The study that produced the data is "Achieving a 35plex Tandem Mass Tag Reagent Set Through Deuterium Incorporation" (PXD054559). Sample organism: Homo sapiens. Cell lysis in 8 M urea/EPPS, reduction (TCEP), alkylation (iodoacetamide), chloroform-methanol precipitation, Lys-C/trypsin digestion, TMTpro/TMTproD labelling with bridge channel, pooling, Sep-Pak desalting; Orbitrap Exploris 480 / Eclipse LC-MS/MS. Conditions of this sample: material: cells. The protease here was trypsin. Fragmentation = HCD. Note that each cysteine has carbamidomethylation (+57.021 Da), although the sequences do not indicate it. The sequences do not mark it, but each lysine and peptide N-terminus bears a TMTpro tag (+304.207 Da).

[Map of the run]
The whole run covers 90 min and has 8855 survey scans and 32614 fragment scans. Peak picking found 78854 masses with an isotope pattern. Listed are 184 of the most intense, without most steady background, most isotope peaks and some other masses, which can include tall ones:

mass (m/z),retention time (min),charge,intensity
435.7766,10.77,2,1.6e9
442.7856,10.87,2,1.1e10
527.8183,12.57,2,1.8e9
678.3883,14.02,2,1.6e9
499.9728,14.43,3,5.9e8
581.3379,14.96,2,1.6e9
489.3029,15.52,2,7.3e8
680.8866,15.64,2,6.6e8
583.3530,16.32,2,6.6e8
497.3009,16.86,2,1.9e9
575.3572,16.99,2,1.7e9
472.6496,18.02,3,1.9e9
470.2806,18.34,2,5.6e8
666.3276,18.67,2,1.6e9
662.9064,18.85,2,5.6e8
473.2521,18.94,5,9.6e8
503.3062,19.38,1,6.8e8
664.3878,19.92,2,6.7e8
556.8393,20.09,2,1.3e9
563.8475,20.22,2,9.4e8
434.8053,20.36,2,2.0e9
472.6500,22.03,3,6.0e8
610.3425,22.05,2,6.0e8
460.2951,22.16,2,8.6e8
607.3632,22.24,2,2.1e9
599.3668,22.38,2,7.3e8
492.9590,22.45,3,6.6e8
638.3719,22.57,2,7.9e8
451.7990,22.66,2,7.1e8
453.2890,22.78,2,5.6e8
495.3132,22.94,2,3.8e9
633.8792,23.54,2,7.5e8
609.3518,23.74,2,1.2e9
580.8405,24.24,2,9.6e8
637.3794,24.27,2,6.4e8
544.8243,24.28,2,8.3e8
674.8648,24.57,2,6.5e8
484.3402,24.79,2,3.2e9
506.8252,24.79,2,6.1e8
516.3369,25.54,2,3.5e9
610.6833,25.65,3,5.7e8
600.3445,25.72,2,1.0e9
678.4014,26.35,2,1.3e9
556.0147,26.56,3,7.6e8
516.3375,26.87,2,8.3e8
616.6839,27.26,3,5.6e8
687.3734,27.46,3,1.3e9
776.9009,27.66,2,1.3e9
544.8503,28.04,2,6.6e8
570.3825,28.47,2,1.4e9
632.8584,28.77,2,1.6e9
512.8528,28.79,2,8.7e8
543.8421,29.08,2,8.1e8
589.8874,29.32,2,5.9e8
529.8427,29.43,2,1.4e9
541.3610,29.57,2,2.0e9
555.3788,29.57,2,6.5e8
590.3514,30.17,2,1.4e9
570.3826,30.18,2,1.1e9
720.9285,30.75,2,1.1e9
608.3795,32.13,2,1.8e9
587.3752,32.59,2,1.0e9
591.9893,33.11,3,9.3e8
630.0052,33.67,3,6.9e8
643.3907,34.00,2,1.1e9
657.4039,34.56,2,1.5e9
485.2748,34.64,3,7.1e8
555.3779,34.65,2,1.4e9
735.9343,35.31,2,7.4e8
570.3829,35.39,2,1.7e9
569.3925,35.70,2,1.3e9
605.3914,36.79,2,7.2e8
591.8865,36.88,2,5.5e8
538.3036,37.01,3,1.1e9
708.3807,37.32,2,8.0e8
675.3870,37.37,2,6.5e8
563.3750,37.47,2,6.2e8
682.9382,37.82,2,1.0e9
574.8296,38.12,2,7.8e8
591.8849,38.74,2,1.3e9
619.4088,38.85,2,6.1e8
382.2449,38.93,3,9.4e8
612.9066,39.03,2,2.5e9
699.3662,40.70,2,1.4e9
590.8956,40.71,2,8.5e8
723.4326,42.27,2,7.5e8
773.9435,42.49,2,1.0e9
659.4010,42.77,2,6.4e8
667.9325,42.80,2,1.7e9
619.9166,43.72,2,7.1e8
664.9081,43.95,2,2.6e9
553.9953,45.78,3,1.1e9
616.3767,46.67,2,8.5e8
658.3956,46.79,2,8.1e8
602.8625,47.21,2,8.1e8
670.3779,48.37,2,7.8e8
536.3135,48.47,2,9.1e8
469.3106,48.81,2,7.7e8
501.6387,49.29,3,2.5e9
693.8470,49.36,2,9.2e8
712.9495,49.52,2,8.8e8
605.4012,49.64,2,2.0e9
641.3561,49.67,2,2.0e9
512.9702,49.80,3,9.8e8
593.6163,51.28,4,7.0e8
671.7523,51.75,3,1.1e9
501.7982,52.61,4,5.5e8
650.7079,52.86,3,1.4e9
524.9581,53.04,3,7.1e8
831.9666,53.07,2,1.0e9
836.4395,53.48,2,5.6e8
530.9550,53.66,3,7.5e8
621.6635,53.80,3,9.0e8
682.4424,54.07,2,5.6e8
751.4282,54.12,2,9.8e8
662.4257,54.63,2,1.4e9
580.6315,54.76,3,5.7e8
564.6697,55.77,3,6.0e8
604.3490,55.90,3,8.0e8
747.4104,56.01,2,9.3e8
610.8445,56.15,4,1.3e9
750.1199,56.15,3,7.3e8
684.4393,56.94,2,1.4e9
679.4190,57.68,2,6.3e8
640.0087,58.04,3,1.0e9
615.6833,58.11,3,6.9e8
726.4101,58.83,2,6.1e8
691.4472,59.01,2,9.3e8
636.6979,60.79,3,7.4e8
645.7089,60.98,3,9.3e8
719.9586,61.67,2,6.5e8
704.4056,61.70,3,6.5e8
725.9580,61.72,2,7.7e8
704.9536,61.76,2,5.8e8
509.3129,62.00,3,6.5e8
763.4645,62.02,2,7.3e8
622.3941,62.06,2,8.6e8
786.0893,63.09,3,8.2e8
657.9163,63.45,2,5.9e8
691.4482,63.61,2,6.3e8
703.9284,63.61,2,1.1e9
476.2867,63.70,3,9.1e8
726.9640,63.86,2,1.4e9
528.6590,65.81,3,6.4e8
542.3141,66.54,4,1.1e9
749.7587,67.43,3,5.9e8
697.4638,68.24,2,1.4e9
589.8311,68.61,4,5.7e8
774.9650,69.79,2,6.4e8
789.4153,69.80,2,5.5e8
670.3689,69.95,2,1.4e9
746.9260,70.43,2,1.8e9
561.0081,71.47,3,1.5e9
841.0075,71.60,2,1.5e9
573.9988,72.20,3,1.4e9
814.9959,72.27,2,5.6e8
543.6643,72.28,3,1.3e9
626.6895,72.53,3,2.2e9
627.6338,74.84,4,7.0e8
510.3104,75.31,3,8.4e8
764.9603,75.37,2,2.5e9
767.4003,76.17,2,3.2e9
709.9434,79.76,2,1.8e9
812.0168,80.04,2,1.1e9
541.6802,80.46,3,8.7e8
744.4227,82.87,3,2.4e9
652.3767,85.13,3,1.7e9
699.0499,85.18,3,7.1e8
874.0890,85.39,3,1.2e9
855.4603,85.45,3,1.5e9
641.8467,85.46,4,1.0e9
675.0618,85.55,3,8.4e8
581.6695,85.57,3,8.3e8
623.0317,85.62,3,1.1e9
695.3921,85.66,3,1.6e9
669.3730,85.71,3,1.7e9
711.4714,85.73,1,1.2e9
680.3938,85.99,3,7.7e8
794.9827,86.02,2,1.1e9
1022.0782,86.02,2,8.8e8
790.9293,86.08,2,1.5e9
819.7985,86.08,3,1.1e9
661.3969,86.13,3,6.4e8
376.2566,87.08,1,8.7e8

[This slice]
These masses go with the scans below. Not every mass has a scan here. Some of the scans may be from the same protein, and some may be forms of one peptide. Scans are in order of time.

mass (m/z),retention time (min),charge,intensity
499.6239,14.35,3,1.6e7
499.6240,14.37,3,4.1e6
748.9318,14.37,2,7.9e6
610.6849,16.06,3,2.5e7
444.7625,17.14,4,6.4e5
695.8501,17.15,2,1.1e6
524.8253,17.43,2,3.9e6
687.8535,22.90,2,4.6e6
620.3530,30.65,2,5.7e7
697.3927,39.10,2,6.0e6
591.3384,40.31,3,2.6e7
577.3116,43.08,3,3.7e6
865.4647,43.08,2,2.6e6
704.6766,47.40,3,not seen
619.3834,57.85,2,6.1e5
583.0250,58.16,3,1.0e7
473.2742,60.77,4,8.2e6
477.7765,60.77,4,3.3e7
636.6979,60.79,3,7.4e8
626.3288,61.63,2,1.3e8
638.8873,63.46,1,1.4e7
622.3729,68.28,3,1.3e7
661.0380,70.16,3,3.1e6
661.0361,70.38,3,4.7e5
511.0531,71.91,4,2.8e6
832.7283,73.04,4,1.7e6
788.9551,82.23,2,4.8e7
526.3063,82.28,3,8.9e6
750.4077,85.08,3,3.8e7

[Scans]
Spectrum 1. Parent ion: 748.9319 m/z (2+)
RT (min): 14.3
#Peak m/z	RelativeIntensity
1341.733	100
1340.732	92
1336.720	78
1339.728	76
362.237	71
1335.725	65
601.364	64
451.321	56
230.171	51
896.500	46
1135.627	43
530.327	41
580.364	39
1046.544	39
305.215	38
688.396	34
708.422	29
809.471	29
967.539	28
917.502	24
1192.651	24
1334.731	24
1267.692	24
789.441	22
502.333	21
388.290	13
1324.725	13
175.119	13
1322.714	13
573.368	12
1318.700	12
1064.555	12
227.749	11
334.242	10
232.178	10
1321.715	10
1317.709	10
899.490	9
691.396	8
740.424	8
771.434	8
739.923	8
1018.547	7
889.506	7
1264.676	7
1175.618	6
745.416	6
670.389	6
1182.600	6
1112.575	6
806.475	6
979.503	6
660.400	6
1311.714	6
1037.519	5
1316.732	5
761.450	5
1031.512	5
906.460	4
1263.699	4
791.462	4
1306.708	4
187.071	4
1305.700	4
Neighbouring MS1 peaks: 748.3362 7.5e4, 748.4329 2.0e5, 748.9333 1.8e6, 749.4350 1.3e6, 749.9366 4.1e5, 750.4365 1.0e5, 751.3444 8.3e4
Assignment: GPAASTQEK
Confidence in the match: 0.99
Protein: Condensin complex subunit 1 (NCAPD2, Q15021)
Peak assignments: 305.215: intact tag, 334.242: a1, 362.237: b1, 451.321: y1, 502.333: a3, 530.327: b3, 573.368: a4, 580.364: y2, 601.364: b4, 660.400: a5, 670.389: b5-H2O, 688.396: b5, 691.396: y3-NH3, 708.422: y3, 739.923: precursor-H2O^2+, 740.424: precursor-NH3^2+, 761.450: a6, 771.434: b6-H2O, 789.441: b6, 791.462: y4-H2O, 809.471: y4, 889.506: a7, 896.500: y5, 899.490: b7-H2O, 917.502: b7, 967.539: y6, 1018.547: a8, 1046.544: b8, 1135.627: y8

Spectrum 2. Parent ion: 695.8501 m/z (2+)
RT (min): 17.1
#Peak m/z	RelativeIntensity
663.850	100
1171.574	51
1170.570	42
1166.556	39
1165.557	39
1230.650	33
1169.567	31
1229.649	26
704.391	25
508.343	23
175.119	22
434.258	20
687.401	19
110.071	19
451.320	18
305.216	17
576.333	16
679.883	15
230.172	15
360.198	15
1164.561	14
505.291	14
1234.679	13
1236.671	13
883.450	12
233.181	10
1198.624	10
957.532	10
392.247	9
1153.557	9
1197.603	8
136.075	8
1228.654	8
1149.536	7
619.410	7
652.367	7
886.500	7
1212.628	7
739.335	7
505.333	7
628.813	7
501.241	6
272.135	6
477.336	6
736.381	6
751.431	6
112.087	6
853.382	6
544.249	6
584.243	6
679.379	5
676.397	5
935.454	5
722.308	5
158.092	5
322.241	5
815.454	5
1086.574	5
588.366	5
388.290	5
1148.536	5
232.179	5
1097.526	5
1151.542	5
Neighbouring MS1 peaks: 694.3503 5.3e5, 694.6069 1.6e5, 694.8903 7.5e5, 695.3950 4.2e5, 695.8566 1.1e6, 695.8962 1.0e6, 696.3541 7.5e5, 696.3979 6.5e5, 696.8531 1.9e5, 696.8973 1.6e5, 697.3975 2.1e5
Assignment: SLM[+15.9949]YSEANR
Confidence in the match: 0.90
Protein: Dual E2 ubiquitin-conjugating enzyme/E3 ubiquitin-protein ligase BIRC6 (BIRC6, Q9NR09)
Peak assignments: 112.087: imm R-NH3, 136.075: imm Y, 158.092: y1-NH3, 175.119: y1, 272.135: y2-NH3, 305.216: intact tag, 360.198: y3, 392.247: b1, 477.336: a2, 505.333: b2, 588.366: b3-CH4SO, 652.367: b3, 663.850: precursor-CH4SO^2+, 722.308: y6-NH3, 739.335: y6, 751.431: b4-CH4SO, 935.454: y8-CH4SO

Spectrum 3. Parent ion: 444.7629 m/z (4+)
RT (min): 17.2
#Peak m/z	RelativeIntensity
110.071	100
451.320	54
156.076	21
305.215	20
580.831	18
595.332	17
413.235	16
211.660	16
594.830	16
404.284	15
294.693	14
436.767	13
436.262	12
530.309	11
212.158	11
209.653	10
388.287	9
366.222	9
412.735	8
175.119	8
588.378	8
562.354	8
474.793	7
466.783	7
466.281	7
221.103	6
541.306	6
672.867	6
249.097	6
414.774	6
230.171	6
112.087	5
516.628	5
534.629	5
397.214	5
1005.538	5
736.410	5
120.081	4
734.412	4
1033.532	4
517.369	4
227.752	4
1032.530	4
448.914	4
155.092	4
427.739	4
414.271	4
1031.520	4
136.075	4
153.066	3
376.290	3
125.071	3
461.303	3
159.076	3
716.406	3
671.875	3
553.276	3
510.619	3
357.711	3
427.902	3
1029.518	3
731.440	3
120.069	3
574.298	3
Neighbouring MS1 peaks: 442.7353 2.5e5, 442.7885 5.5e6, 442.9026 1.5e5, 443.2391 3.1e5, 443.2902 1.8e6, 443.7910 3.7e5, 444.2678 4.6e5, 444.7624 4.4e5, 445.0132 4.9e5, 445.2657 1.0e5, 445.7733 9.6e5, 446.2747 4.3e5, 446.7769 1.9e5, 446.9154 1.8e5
Assignment: VLREEQEHK
Confidence in the match: 0.99
Protein: Condensin complex subunit 1 (NCAPD2, Q15021)
Peak assignments: 110.071: imm H, 112.087: imm R-NH3, 294.693: y2^2+, 305.215: intact tag, 376.290: a1, 404.284: b1, 451.320: y1, 466.281: b5^2+, 466.783: b5^2+ iso1, 517.369: b2, 530.309: b6^2+, 588.378: y2, 594.830: b7^2+, 595.332: b7^2+ iso1

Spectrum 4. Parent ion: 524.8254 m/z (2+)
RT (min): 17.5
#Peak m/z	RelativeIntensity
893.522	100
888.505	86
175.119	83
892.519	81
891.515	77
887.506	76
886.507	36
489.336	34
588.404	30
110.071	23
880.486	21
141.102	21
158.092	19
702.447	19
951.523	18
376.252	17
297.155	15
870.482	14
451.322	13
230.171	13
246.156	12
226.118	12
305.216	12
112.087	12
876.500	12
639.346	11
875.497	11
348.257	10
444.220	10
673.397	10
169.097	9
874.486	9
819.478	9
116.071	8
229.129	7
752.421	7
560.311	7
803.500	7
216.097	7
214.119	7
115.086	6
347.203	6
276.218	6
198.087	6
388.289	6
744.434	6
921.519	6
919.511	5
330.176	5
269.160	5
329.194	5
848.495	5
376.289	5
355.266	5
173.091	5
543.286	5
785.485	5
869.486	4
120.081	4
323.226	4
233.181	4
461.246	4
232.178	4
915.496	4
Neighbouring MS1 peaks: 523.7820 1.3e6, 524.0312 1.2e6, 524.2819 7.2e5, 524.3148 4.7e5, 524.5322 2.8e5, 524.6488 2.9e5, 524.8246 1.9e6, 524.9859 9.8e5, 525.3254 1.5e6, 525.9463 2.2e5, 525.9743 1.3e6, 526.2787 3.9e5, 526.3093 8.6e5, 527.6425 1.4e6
Assignment: AIVNTAR
Confidence in the match: 0.99
Protein: Dual E2 ubiquitin-conjugating enzyme/E3 ubiquitin-protein ligase BIRC6 (BIRC6, Q9NR09)
Peak assignments: 112.087: imm R-NH3, 158.092: y1-NH3, 175.119: y1, 229.129: y2-NH3, 246.156: y2, 305.216: intact tag, 329.194: y3-H2O, 330.176: y3-NH3, 347.203: y3, 348.257: a1, 376.252: b1, 444.220: y4-NH3, 461.246: y4, 489.336: b2, 543.286: y5-NH3, 560.311: y5, 588.404: b3, 673.397: y6, 702.447: b4, 785.485: b5-H2O, 803.500: b5

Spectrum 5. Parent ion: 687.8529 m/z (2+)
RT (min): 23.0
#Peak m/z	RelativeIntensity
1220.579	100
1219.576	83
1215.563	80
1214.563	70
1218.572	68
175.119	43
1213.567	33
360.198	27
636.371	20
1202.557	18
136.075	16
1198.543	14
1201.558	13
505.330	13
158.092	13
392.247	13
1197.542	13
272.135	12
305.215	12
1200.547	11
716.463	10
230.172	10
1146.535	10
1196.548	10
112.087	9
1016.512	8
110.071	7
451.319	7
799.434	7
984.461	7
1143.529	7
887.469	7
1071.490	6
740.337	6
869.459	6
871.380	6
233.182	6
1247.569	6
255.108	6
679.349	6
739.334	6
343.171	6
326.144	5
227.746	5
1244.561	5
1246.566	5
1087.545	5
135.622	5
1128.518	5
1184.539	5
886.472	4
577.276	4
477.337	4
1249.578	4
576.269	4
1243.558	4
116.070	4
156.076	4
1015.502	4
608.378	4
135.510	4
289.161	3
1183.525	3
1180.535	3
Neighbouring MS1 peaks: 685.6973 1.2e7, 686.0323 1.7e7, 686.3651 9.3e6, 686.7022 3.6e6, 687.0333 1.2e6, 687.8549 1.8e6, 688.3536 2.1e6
Relative to scan 2, the neutral mass is about 15.99 Da lighter. Recurring here: scan 2's b1, b2, y1, y3 and y6. Shifted by that mass: that scan's b3 to 636.371.
Assignment: SLMYSEANR
Confidence in the match: 0.99
Protein: Dual E2 ubiquitin-conjugating enzyme/E3 ubiquitin-protein ligase BIRC6 (BIRC6, Q9NR09)
Peak assignments: 112.087: imm R-NH3, 136.075: imm Y, 158.092: y1-NH3, 175.119: y1, 272.135: y2-NH3, 289.161: y2, 305.215: intact tag, 343.171: y3-NH3, 360.198: y3, 392.247: b1, 477.337: a2, 505.330: b2, 576.269: y5, 608.378: a3, 636.371: b3, 679.349: precursor-NH3^2+, 739.334: y6, 799.434: b4, 886.472: b5, 1015.502: b6

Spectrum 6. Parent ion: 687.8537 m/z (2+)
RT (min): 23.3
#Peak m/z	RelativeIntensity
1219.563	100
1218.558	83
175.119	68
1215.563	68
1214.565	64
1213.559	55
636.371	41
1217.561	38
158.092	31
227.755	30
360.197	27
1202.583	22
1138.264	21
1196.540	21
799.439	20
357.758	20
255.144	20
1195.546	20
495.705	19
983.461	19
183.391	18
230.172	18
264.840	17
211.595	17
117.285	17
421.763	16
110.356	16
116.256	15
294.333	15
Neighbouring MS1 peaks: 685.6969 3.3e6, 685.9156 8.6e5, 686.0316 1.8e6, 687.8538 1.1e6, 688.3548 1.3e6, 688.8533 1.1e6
Same precursor as scan 5 and at about the same time. The peaks in common include scan 5's b3, b4, y1 and y3.
Assignment: SLMYSEANR
Confidence in the match: 0.98
Protein: Dual E2 ubiquitin-conjugating enzyme/E3 ubiquitin-protein ligase BIRC6 (BIRC6, Q9NR09)
Peak assignments: 158.092: y1-NH3, 175.119: y1, 360.197: y3, 636.371: b3, 799.439: b4, 983.461: y8

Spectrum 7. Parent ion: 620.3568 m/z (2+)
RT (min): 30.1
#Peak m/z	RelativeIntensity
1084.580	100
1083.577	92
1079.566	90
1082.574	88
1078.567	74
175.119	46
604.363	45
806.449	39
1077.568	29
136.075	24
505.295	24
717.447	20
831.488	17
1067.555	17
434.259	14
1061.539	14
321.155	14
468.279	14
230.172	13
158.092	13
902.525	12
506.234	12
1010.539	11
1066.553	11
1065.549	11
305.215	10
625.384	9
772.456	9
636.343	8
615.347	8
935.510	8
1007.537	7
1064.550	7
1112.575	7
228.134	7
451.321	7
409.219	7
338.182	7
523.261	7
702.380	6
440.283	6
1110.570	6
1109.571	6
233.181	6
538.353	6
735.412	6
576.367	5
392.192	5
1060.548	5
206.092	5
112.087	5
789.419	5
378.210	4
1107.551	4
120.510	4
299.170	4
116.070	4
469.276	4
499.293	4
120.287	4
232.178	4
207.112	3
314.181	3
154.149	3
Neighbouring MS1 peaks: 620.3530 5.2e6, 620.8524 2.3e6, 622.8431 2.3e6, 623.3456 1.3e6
Assignment: EAVLNAYR
Confidence in the match: 0.99
Protein: Condensin complex subunit 1 (NCAPD2, Q15021)
Peak assignments: 112.087: imm R-NH3, 136.075: imm Y, 158.092: y1-NH3, 175.119: y1, 299.170: int LNA, 305.215: intact tag, 321.155: y2-NH3, 338.182: y2, 392.192: y3-NH3, 409.219: y3, 434.259: b1, 505.295: b2, 506.234: y4-NH3, 523.261: y4, 576.367: a3, 604.363: b3, 636.343: y5, 717.447: b4, 735.412: y6, 789.419: y7-NH3, 806.449: y7, 831.488: b5, 902.525: b6

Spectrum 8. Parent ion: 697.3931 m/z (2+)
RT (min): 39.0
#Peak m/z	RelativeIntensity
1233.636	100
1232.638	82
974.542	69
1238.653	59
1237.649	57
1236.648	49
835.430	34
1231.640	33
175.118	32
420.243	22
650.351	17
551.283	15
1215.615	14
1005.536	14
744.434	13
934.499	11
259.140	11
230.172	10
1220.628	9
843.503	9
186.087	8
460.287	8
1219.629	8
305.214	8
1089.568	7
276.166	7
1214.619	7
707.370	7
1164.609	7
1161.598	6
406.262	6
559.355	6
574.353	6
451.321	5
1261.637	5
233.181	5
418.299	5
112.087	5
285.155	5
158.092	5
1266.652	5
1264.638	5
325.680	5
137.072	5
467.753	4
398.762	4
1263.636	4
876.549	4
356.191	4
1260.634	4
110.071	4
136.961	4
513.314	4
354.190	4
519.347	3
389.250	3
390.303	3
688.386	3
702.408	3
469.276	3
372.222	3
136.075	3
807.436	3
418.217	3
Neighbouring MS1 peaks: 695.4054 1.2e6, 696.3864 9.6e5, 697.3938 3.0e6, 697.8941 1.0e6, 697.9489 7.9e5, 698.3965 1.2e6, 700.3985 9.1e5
Assignment: DMVGQVAITR
Confidence in the match: 0.99
Protein: 2-oxoglutarate dehydrogenase complex component E1 (OGDH, Q02218)
Peak assignments: 112.087: imm R-NH3, 158.092: y1-NH3, 175.118: y1, 259.140: y2-NH3, 276.166: y2, 285.155: int VGQ, 305.214: intact tag, 356.191: int GQVA, 372.222: y3-NH3, 389.250: y3, 420.243: b1, 460.287: y4, 551.283: b2, 559.355: y5, 650.351: b3, 688.386: precursor-H2O^2+, 707.370: b4, 744.434: y7, 807.436: a5, 835.430: b5, 843.503: y8, 934.499: b6, 974.542: y9, 1005.536: b7

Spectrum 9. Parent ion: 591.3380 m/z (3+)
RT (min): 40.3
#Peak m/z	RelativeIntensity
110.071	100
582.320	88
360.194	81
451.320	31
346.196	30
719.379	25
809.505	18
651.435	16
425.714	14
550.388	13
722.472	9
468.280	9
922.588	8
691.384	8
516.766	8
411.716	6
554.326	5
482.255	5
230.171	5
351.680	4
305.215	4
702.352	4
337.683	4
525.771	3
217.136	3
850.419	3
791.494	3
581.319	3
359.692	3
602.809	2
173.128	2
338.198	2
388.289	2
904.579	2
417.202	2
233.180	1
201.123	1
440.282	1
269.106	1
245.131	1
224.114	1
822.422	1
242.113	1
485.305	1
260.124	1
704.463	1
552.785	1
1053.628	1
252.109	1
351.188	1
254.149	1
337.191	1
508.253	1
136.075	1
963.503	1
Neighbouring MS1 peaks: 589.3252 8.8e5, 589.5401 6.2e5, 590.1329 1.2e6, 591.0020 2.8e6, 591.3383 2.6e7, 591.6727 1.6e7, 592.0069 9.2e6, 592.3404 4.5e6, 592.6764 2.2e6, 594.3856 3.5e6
Assignment: YNHMLSATVK
Confidence in the match: 0.99
Protein: Condensin complex subunit 1 (NCAPD2, Q15021)
Peak assignments: 110.071: imm H, 136.075: imm Y, 173.128: int LS-CO, 201.123: int LS, 217.136: int ML-CO, 224.114: int NH-CO, 242.113: int SAT-H2O, 245.131: int ML, 252.109: int NH, 260.124: int SAT, 269.106: int HM, 305.215: intact tag, 351.188: b3-H2O^2+, 351.680: b3-NH3^2+, 360.194: b3^2+, 417.202: b4-NH3^2+, 425.714: b4^2+, 440.282: a1, 451.320: y1, 468.280: b1, 482.255: b5^2+, 516.766: b6-H2O^2+, 525.771: b6^2+, 550.388: y2, 554.326: a2, 582.320: b2, 602.809: b8-H2O^2+, 651.435: y3, 691.384: a3, 702.352: b3-NH3, 704.463: y4-H2O, 719.379: b3, 722.472: y4, 791.494: y5-H2O, 809.505: y5, 822.422: a4, 850.419: b4, 904.579: y6-H2O, 922.588: y6, 963.503: b5, 1053.628: y7

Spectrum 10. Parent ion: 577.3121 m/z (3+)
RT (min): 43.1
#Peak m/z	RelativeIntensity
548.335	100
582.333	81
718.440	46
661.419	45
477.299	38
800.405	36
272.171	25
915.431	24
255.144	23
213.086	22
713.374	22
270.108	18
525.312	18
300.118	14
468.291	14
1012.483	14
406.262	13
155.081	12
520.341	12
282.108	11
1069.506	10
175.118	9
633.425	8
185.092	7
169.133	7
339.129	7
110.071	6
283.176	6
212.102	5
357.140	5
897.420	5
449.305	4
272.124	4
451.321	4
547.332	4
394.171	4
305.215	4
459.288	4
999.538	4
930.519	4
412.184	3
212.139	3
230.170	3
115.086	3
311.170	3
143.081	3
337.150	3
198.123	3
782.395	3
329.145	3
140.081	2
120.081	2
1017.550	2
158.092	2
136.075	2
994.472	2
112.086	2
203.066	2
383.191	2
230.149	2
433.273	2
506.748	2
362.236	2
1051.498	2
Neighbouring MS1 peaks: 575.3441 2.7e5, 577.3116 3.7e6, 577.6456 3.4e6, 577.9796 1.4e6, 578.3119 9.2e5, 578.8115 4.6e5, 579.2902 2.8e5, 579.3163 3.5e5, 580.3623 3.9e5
Assignment: TAALGPDSMGGPVPR
Confidence in the match: 0.99
Protein: Protein YIF1A (YIF1A, O95070)
Peak assignments: 112.086: imm R-NH3, 115.086: int AA-CO, 143.081: int AA, 155.081: int GP, 158.092: y1-NH3, 175.118: y1, 185.092: int PD-CO, 203.066: int DS, 212.102: int GGP, 213.086: int PD, 255.144: y2-NH3, 270.108: int GPD, 272.171: y2, 282.108: int PDS-H2O, 300.118: int PDS, 305.215: intact tag, 311.170: int GGPV, 357.140: int GPDS, 383.191: int LGPD, 406.262: b1, 449.305: a2, 459.288: b2-H2O, 468.291: y4, 477.299: b2, 506.748: y10^2+, 520.341: a3, 525.312: y5, 548.335: b3, 582.333: y6, 633.425: a4, 661.419: b4, 713.374: y7, 718.440: b5, 782.395: y8-H2O, 800.405: y8, 897.420: y9-H2O, 915.431: y9, 930.519: b7, 994.472: y10-H2O, 999.538: b8-H2O, 1012.483: y10, 1017.550: b8, 1051.498: y11-H2O, 1069.506: y11

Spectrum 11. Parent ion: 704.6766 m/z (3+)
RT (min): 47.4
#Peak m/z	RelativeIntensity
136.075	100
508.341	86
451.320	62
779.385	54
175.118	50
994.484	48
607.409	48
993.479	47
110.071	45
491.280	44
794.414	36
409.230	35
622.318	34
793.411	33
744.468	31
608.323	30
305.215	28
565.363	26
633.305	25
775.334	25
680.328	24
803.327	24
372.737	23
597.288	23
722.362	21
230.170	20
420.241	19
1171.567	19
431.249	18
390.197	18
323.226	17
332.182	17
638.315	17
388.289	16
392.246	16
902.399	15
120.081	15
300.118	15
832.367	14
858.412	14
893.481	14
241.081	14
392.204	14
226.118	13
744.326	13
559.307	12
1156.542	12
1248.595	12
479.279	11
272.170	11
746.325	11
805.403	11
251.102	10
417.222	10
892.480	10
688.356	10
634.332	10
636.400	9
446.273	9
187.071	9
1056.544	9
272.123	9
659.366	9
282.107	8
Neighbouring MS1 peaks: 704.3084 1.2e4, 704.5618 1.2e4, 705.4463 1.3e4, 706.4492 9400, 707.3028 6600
Assignment: SSENGVDYVIM[+15.9949]GMPHR
Confidence in the match: 0.95
Protein: 2-oxoglutarate dehydrogenase complex component E1 (OGDH, Q02218)
Peak assignments: 110.071: imm H, 136.075: imm Y, 175.118: y1, 272.123: int GVD, 305.215: intact tag, 392.204: y3-NH3, 392.246: b1, 409.230: y3, 479.279: b2, 597.288: y5, 608.323: b3, 680.328: y6-CH4SO, 722.362: b4, 744.326: y6, 779.385: b5, 793.411: y7-CH4SO, 892.480: y8-CH4SO, 993.479: b7, 994.484: b7 iso1, 1156.542: b8

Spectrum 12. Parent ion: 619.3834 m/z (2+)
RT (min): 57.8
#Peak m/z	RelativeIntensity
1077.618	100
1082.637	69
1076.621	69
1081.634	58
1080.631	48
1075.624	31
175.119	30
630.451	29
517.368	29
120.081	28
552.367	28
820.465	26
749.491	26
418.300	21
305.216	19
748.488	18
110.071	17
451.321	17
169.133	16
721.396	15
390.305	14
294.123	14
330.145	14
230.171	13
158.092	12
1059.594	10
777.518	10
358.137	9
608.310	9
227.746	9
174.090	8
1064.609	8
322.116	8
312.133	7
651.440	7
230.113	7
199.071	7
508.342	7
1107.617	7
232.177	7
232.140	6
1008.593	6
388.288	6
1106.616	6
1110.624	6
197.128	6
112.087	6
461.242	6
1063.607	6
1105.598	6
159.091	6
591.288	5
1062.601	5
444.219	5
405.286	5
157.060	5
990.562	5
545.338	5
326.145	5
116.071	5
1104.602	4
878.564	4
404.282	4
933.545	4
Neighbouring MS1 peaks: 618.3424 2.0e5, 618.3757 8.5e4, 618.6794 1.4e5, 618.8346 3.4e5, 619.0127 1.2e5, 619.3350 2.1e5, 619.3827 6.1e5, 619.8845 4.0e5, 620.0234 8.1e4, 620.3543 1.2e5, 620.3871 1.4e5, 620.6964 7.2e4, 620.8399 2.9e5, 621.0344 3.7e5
Assignment: IVIFTQGR
Confidence in the match: 0.99
Protein: Adenosine kinase (ADK, P55263)
Peak assignments: 112.087: imm R-NH3, 120.081: imm F, 158.092: y1-NH3, 175.119: y1, 232.140: y2, 305.216: intact tag, 390.305: a1, 418.300: b1, 444.219: y4-NH3, 461.242: y4, 517.368: b2, 591.288: y5-NH3, 608.310: y5, 630.451: b3, 721.396: y6, 777.518: b4, 820.465: y7, 878.564: b5

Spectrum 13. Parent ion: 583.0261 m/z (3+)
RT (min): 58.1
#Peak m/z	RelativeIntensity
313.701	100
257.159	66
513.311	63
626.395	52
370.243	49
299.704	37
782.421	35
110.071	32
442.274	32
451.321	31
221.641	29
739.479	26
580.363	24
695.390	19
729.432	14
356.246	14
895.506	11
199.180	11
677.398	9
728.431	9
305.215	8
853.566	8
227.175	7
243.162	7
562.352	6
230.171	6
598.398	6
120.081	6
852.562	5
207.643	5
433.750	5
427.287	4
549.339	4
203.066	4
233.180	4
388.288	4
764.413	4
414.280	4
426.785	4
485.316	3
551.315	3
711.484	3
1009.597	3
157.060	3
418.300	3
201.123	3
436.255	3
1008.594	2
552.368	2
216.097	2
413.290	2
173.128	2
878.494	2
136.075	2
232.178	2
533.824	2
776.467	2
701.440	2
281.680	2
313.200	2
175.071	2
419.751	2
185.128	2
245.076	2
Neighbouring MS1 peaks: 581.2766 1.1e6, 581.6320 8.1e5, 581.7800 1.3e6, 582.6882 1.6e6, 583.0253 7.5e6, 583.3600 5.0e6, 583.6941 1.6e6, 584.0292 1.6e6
Assignment: HALLLLSDEK
Confidence in the match: 0.99
Protein: GATOR1 complex protein NPRL3 (NPRL3, Q12980)
Peak assignments: 110.071: imm H, 173.128: int LS-CO, 175.071: int SD-CO, 185.128: int AL, 199.180: int LL-CO, 201.123: int LS, 203.066: int SD, 221.641: b1^2+, 227.175: int LL, 245.076: int DE, 257.159: b2^2+, 281.680: y2-H2O^2+, 305.215: intact tag, 313.701: b3^2+, 370.243: b4^2+, 414.280: a1, 426.785: b5^2+, 442.274: b1, 451.321: y1, 485.316: a2, 513.311: b2, 562.352: y2-H2O, 580.363: y2, 598.398: a3, 626.395: b3, 695.390: y3, 711.484: a4, 739.479: b4, 764.413: y4-H2O, 782.421: y4, 852.562: b5, 895.506: y5, 1008.594: y6, 1009.597: y6 iso1

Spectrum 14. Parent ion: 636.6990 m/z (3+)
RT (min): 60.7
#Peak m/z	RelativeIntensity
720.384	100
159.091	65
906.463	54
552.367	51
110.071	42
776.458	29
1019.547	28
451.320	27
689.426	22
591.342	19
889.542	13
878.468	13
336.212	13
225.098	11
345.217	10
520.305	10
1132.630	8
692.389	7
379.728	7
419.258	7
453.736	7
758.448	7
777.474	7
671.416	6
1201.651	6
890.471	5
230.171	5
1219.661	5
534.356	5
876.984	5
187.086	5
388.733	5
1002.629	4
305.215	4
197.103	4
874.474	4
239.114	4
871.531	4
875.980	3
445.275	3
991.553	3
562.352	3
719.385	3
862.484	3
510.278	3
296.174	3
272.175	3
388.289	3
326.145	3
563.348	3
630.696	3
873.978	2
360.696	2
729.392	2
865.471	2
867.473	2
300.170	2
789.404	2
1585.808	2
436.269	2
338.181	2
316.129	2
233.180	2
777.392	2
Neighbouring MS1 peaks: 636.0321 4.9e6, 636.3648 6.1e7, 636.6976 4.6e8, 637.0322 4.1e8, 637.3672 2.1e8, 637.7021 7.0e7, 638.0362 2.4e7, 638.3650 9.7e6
Assignment: NTAEWLLSHTK
Confidence in the match: 0.99
Protein: Purine nucleoside phosphorylase (PNP, P00491)
Peak assignments: 110.071: imm H, 159.091: imm W, 197.103: int SH-CO, 225.098: int SH, 239.114: int HT, 272.175: int WL-CO, 300.170: int WL, 305.215: intact tag, 316.129: int EW, 326.145: int SHT, 336.212: y3-H2O^2+, 338.181: int LSH, 345.217: y3^2+, 379.728: y4-H2O^2+, 388.733: y4^2+, 419.258: b1, 436.269: y5-H2O^2+, 445.275: y5^2+, 451.320: y1, 520.305: b2, 534.356: y2-H2O, 552.367: y2, 563.348: a3, 591.342: b3, 630.696: precursor-H2O^3+, 671.416: y3-H2O, 689.426: y3, 692.389: a4, 720.384: b4, 729.392: b10^2+, 758.448: y4-H2O, 776.458: y4, 871.531: y5-H2O, 878.468: a5, 889.542: y5, 906.463: b5, 991.553: a6, 1002.629: y6, 1019.547: b6, 1132.630: b7, 1201.651: b8-H2O, 1219.661: b8

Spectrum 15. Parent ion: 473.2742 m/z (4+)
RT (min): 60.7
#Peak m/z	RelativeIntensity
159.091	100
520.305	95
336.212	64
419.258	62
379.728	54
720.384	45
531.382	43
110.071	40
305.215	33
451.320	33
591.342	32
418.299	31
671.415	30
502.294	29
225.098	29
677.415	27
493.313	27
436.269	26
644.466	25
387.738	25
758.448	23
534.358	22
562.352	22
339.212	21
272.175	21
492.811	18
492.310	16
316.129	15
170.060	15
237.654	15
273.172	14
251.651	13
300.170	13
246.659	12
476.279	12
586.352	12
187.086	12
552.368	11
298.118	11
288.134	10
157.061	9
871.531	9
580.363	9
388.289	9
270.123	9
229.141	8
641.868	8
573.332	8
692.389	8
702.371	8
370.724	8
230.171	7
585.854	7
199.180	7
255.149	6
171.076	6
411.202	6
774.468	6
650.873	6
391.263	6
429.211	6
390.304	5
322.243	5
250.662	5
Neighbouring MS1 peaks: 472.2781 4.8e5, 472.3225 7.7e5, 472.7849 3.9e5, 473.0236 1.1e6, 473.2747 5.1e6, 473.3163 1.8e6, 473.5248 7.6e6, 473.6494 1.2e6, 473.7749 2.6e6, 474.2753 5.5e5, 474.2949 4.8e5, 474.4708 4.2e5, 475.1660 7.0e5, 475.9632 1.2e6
Against scan 14, the neutral mass is about 18.01 Da lighter. The peaks in common include that scan's b1, b2, b3, b4 and y1. Shifted by that mass, divided by the ion's charge: that scan's y2 to 534.358, y3 to 671.415, y3^2+ to 336.212, y4 to 758.448, y4^2+ to 379.728.
Assignment: NTAEWLLSHT[-18.0106]K
Confidence in the match: 0.90
Protein: Purine nucleoside phosphorylase (PNP, P00491)
Peak assignments: 110.071: imm H, 159.091: imm W, 225.098: int SH, 272.175: int WL-CO, 288.134: int EW-CO, 298.118: int EW-H2O, 300.170: int WL, 305.215: intact tag, 316.129: int EW, 336.212: y3^2+, 370.724: y4-H2O^2+, 379.728: y4^2+, 391.263: a1, 411.202: int EWL-H2O, 419.258: b1, 429.211: int EWL, 436.269: y5^2+, 451.320: y1, 492.310: a2, 492.811: y6^2+, 502.294: b2-H2O, 520.305: b2, 534.358: y2, 573.332: b3-H2O, 585.854: y7^2+, 591.342: b3, 671.415: y3, 692.389: a4, 702.371: b4-H2O, 720.384: b4, 758.448: y4, 871.531: y5

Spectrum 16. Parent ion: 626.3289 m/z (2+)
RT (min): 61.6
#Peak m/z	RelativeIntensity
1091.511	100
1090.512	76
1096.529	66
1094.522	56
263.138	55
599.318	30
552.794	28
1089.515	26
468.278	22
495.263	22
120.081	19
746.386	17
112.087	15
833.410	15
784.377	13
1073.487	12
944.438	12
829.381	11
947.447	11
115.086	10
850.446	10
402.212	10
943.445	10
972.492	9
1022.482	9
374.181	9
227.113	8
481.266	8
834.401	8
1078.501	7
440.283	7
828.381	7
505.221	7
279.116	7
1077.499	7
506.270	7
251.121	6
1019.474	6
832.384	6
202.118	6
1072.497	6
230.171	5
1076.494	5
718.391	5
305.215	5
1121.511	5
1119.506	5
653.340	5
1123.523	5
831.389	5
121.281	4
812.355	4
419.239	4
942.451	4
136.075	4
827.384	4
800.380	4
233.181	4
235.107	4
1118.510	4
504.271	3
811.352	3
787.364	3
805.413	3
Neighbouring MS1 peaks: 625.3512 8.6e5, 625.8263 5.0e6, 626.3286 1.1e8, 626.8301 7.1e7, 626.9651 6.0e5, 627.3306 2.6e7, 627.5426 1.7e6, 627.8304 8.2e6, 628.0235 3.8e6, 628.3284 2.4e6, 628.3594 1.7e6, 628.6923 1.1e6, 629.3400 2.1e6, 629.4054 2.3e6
Assignment: YMFSRPF
Confidence in the match: 0.95
Protein: Large ribosomal subunit protein eL21 (RPL21, P46778)
Peak assignments: 112.087: imm R-NH3, 120.081: imm F, 136.075: imm Y, 263.138: y2, 305.215: intact tag, 402.212: y3-NH3, 419.239: y3, 440.283: a1, 468.278: b1, 495.263: b5^2+, 506.270: y4, 599.318: b2, 653.340: y5, 718.391: a3, 746.386: b3, 784.377: y6, 833.410: b4, 972.492: b5-NH3

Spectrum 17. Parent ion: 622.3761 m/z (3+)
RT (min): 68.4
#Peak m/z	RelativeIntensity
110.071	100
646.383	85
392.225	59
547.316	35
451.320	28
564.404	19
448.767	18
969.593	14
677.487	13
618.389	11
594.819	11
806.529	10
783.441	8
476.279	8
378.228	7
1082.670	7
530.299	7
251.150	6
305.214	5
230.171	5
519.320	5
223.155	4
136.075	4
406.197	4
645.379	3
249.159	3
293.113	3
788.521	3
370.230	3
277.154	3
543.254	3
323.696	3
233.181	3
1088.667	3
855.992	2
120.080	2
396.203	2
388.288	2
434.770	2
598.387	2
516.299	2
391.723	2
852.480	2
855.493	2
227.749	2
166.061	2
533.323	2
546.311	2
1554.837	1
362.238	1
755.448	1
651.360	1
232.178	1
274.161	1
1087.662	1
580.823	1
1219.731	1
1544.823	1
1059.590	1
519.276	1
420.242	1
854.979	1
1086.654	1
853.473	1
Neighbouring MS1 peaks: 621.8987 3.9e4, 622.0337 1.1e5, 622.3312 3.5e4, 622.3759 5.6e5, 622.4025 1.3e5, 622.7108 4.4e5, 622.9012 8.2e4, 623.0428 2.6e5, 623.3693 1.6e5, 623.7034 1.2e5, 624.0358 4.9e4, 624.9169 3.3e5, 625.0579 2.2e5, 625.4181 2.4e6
Assignment: GNAVHLYELLK
Confidence in the match: 0.99
Protein: 5'-nucleotidase domain-containing protein 1 (NT5DC1, Q5TFE4)
Peak assignments: 110.071: imm H, 136.075: imm Y, 223.155: int HL-CO, 249.159: int LY-CO, 251.150: int HL, 277.154: int LY, 293.113: int YE, 305.214: intact tag, 362.238: b1, 392.225: b5^2+, 406.197: int LYE, 448.767: b6^2+, 451.320: y1, 476.279: b2, 519.320: a3, 530.299: b7^2+, 543.254: int HLYE, 547.316: b3, 564.404: y2, 594.819: b8^2+, 618.389: a4, 646.383: b4, 651.360: b9^2+, 677.487: y3, 755.448: a5, 783.441: b5, 788.521: y4-H2O, 806.529: y4, 969.593: y5, 1059.590: b7, 1082.670: y6, 1219.731: y7

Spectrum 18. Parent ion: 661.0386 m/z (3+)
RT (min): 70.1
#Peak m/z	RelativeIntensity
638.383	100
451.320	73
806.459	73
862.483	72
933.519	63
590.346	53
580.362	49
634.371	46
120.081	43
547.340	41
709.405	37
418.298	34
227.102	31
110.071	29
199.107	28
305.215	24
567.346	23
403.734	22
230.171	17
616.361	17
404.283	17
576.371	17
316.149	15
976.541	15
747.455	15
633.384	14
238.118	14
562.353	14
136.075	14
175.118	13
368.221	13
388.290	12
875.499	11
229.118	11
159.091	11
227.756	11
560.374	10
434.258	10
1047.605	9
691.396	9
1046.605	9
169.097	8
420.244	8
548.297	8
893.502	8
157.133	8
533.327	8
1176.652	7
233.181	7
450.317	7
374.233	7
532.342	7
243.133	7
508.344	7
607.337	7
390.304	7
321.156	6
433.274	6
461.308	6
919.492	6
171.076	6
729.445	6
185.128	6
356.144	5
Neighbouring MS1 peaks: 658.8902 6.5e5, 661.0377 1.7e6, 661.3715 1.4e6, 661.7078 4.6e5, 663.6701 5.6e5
Assignment: LESLDALEPEEK
Confidence in the match: 0.99
Protein: Kinesin-like protein KIF22 (KIF22, Q14807)
Peak assignments: 157.133: int AL-CO, 185.128: int AL, 199.107: int EP-CO, 227.102: int EP, 229.118: int LD, 243.133: int LE, 305.215: intact tag, 316.149: int SLD, 356.144: int EPE, 390.304: a1, 403.734: y4^2+, 418.298: b1, 451.320: y1, 547.340: b2, 562.353: y2-H2O, 580.362: y2, 616.361: b3-H2O, 634.371: b3, 691.396: y3-H2O, 709.405: y3, 729.445: b4-H2O, 747.455: b4, 806.459: y4, 862.483: b5, 933.519: b6, 1046.605: b7, 1047.605: b7 iso1

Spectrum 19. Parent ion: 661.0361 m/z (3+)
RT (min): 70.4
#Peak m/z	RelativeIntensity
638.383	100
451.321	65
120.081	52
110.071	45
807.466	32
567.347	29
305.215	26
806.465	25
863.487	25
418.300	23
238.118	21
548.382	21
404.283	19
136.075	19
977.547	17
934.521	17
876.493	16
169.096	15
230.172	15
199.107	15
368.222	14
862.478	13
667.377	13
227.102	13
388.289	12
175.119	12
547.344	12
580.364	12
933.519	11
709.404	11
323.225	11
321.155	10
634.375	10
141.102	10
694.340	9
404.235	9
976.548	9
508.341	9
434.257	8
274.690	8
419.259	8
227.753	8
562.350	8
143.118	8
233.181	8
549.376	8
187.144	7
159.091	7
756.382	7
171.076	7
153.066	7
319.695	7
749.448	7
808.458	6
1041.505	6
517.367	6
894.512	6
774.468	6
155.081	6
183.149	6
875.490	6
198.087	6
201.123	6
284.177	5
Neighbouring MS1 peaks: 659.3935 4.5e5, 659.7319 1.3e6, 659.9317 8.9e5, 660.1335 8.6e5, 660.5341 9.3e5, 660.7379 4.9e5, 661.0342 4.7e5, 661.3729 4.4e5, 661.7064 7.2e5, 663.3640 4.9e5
Same precursor as scan 18 and at about the same time. Recurring here: scan 18's b2, b3, b5, b6, y1, y2, y3 and y4.
Assignment: LESLDALEPEEK
Confidence in the match: 0.99
Protein: Kinesin-like protein KIF22 (KIF22, Q14807)
Peak assignments: 305.215: intact tag, 418.300: b1, 451.321: y1, 547.344: b2, 562.350: y2-H2O, 580.364: y2, 634.375: b3, 709.404: y3, 806.465: y4, 862.478: b5, 933.519: b6

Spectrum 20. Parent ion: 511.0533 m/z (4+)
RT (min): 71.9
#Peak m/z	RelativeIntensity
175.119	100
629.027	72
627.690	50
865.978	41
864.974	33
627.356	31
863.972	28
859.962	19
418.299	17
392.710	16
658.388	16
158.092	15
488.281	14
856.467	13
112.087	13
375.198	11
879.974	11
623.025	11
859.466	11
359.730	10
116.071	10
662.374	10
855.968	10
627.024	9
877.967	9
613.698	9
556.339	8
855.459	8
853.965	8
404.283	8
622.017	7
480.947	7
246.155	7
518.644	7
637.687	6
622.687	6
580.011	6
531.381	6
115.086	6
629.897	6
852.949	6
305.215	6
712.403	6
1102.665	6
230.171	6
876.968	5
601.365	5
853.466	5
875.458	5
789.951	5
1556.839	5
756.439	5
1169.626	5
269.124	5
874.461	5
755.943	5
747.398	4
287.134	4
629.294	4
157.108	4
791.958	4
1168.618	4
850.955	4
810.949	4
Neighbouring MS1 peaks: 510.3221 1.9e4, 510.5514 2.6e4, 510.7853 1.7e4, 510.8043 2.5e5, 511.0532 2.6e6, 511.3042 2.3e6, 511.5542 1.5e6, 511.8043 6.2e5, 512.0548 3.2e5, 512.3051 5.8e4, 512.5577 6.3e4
Assignment: no confident match

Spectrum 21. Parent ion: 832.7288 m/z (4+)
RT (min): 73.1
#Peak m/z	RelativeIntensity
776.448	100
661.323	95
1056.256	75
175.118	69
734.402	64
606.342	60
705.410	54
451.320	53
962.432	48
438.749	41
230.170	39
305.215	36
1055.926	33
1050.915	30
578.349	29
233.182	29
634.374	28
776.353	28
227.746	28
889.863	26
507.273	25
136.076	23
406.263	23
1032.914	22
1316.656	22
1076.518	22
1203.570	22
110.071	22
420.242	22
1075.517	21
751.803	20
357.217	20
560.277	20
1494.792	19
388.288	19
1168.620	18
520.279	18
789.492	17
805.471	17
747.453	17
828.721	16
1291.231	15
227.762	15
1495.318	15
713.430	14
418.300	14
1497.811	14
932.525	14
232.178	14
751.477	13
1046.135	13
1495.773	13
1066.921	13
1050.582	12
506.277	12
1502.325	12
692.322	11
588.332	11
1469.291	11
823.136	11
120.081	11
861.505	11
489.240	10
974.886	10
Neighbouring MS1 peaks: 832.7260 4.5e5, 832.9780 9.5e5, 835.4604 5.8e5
Assignment: TVEINGEKVKLQIWDTAGQER with an M+1 precursor
Confidence in the match: 0.98
Protein: Ras-related protein Rab-35 (RAB35, Q15286) (or a close relative)
Peak assignments: 175.118: y1, 305.215: intact tag, 406.263: b1, 489.240: y4, 560.277: y5, 634.374: b3, 661.323: y6, 747.453: b4, 776.353: y7, 861.505: b5, 962.432: y8, 1075.517: y9, 1076.518: y9 iso1, 1203.570: y10, 1316.656: y11

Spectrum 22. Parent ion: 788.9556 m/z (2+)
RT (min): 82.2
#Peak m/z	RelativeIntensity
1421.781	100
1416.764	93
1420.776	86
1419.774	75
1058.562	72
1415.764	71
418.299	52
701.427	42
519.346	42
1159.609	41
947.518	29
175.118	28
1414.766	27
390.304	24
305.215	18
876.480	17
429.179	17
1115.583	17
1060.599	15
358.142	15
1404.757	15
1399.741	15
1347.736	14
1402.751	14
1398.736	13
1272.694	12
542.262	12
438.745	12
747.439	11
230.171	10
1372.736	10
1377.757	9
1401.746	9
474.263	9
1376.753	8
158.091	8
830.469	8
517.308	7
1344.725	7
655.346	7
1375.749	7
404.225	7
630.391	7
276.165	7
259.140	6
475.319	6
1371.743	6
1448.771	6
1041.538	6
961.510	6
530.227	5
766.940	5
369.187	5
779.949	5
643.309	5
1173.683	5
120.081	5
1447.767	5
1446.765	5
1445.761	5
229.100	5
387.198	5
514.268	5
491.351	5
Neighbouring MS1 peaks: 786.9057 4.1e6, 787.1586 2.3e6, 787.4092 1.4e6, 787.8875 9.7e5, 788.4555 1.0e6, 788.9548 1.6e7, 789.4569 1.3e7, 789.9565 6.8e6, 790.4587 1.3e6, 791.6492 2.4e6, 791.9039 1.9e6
Assignment: LTPMEALLQTR
Confidence in the match: 0.99
Protein: Dual E2 ubiquitin-conjugating enzyme/E3 ubiquitin-protein ligase BIRC6 (BIRC6, Q9NR09)
Peak assignments: 158.091: y1-NH3, 175.118: y1, 259.140: y2-NH3, 276.165: y2, 305.215: intact tag, 358.142: int PME, 387.198: y3-NH3, 390.304: a1, 404.225: y3, 418.299: b1, 429.179: int PMEA, 491.351: a2, 517.308: y4, 519.346: b2, 542.262: int PMEAL, 630.391: y5, 655.346: int PMEALL, 701.427: y6, 747.439: b4, 779.949: precursor-H2O^2+, 830.469: y7, 876.480: b5, 947.518: b6, 961.510: y8, 1041.538: y9-NH3, 1058.562: y9, 1060.599: b7, 1159.609: y10, 1173.683: b8

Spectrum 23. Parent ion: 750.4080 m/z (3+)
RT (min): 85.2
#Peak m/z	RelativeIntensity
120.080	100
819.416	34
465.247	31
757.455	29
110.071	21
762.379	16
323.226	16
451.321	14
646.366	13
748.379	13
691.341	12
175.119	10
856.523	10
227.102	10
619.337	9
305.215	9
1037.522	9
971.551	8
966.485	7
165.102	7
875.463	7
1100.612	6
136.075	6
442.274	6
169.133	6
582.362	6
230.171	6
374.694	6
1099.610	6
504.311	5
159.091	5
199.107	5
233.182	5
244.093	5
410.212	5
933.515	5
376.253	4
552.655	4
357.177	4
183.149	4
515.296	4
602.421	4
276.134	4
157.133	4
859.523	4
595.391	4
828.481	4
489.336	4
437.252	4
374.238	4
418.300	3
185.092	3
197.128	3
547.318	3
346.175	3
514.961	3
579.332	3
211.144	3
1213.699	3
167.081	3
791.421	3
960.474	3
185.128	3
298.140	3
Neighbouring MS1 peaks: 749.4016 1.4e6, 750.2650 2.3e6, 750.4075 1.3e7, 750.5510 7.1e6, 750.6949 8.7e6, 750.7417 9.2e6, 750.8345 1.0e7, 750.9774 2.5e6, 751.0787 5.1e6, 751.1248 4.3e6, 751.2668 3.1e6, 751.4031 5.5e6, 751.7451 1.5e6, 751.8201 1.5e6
Assignment: AQDEAFALQDVPLSSVVR
Confidence in the match: 0.99
Protein: Large ribosomal subunit protein uL11m (MRPL11, Q9Y3B7)
Peak assignments: 120.080: imm F, 157.133: int AL-CO, 169.133: int VP-CO, 175.119: y1, 183.149: int PL-CO, 185.128: int AL, 197.128: int VP, 211.144: int PL, 244.093: int QD, 305.215: intact tag, 357.177: int LQD, 376.253: b1, 442.274: y4-H2O, 504.311: b2, 547.318: y5, 619.337: b3, 748.379: b4, 757.455: y7, 791.421: a5, 819.416: b5, 856.523: y8, 966.485: b6, 971.551: y9, 1037.522: b7, 1099.610: y10, 1100.612: y10 iso1

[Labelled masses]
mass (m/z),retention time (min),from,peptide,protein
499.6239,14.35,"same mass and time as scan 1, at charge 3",GPAASTQEK,NCAPD2
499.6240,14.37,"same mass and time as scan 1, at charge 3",GPAASTQEK,NCAPD2
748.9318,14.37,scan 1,GPAASTQEK,NCAPD2
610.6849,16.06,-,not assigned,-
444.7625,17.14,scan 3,VLREEQEHK,NCAPD2
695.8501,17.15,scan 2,SLM[+15.9949]YSEANR,BIRC6
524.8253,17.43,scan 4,AIVNTAR,BIRC6
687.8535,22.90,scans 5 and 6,SLMYSEANR,BIRC6
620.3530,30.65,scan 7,EAVLNAYR,NCAPD2
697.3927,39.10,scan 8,DMVGQVAITR,OGDH
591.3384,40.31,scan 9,YNHMLSATVK,NCAPD2
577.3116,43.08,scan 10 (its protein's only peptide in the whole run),TAALGPDSMGGPVPR,YIF1A (rests on one peptide)
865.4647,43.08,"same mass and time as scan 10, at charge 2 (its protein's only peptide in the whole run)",TAALGPDSMGGPVPR,YIF1A (rests on one peptide)
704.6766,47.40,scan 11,SSENGVDYVIM[+15.9949]GMPHR,OGDH
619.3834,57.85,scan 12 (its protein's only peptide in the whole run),IVIFTQGR,ADK (rests on one peptide)
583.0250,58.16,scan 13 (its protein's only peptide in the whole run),HALLLLSDEK,NPRL3 (rests on one peptide)
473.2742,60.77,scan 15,NTAEWLLSHT[-18.0106]K,PNP
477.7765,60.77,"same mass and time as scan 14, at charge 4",NTAEWLLSHTK,PNP
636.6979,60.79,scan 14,NTAEWLLSHTK,PNP
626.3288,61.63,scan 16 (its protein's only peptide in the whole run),YMFSRPF,RPL21 (rests on one peptide)
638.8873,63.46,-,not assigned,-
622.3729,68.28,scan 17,GNAVHLYELLK,NT5DC1
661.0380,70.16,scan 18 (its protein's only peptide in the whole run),LESLDALEPEEK,KIF22 (rests on one peptide)
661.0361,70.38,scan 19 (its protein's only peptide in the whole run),LESLDALEPEEK,KIF22 (rests on one peptide)
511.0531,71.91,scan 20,not assigned,-
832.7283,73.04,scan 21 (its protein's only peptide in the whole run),TVEINGEKVKLQIWDTAGQER with an M+1 precursor,RAB35 (or a close relative) (rests on one peptide)
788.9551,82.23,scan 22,LTPMEALLQTR,BIRC6
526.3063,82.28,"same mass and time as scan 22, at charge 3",LTPMEALLQTR,BIRC6
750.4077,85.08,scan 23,AQDEAFALQDVPLSSVVR,MRPL11

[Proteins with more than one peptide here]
- Scans 1, 3, 7 and 9: 4 peptides of Condensin complex subunit 1 (NCAPD2, Q15021). These scans cover residues 234-243, 572-580, 691-698 and 954-962 of its 1401 residues.
- Scans 2, 4, 5, 6 and 22: 3 peptides of Dual E2 ubiquitin-conjugating enzyme/E3 ubiquitin-protein ligase BIRC6 (BIRC6, Q9NR09). These scans cover residues 281-289, 1485-1495 and 3117-3123 of its 4857 residues.
- Scans 8 and 11: 2 peptides of 2-oxoglutarate dehydrogenase complex component E1 (OGDH, Q02218). These scans cover residues 297-312 and 920-929 of its 1023 residues.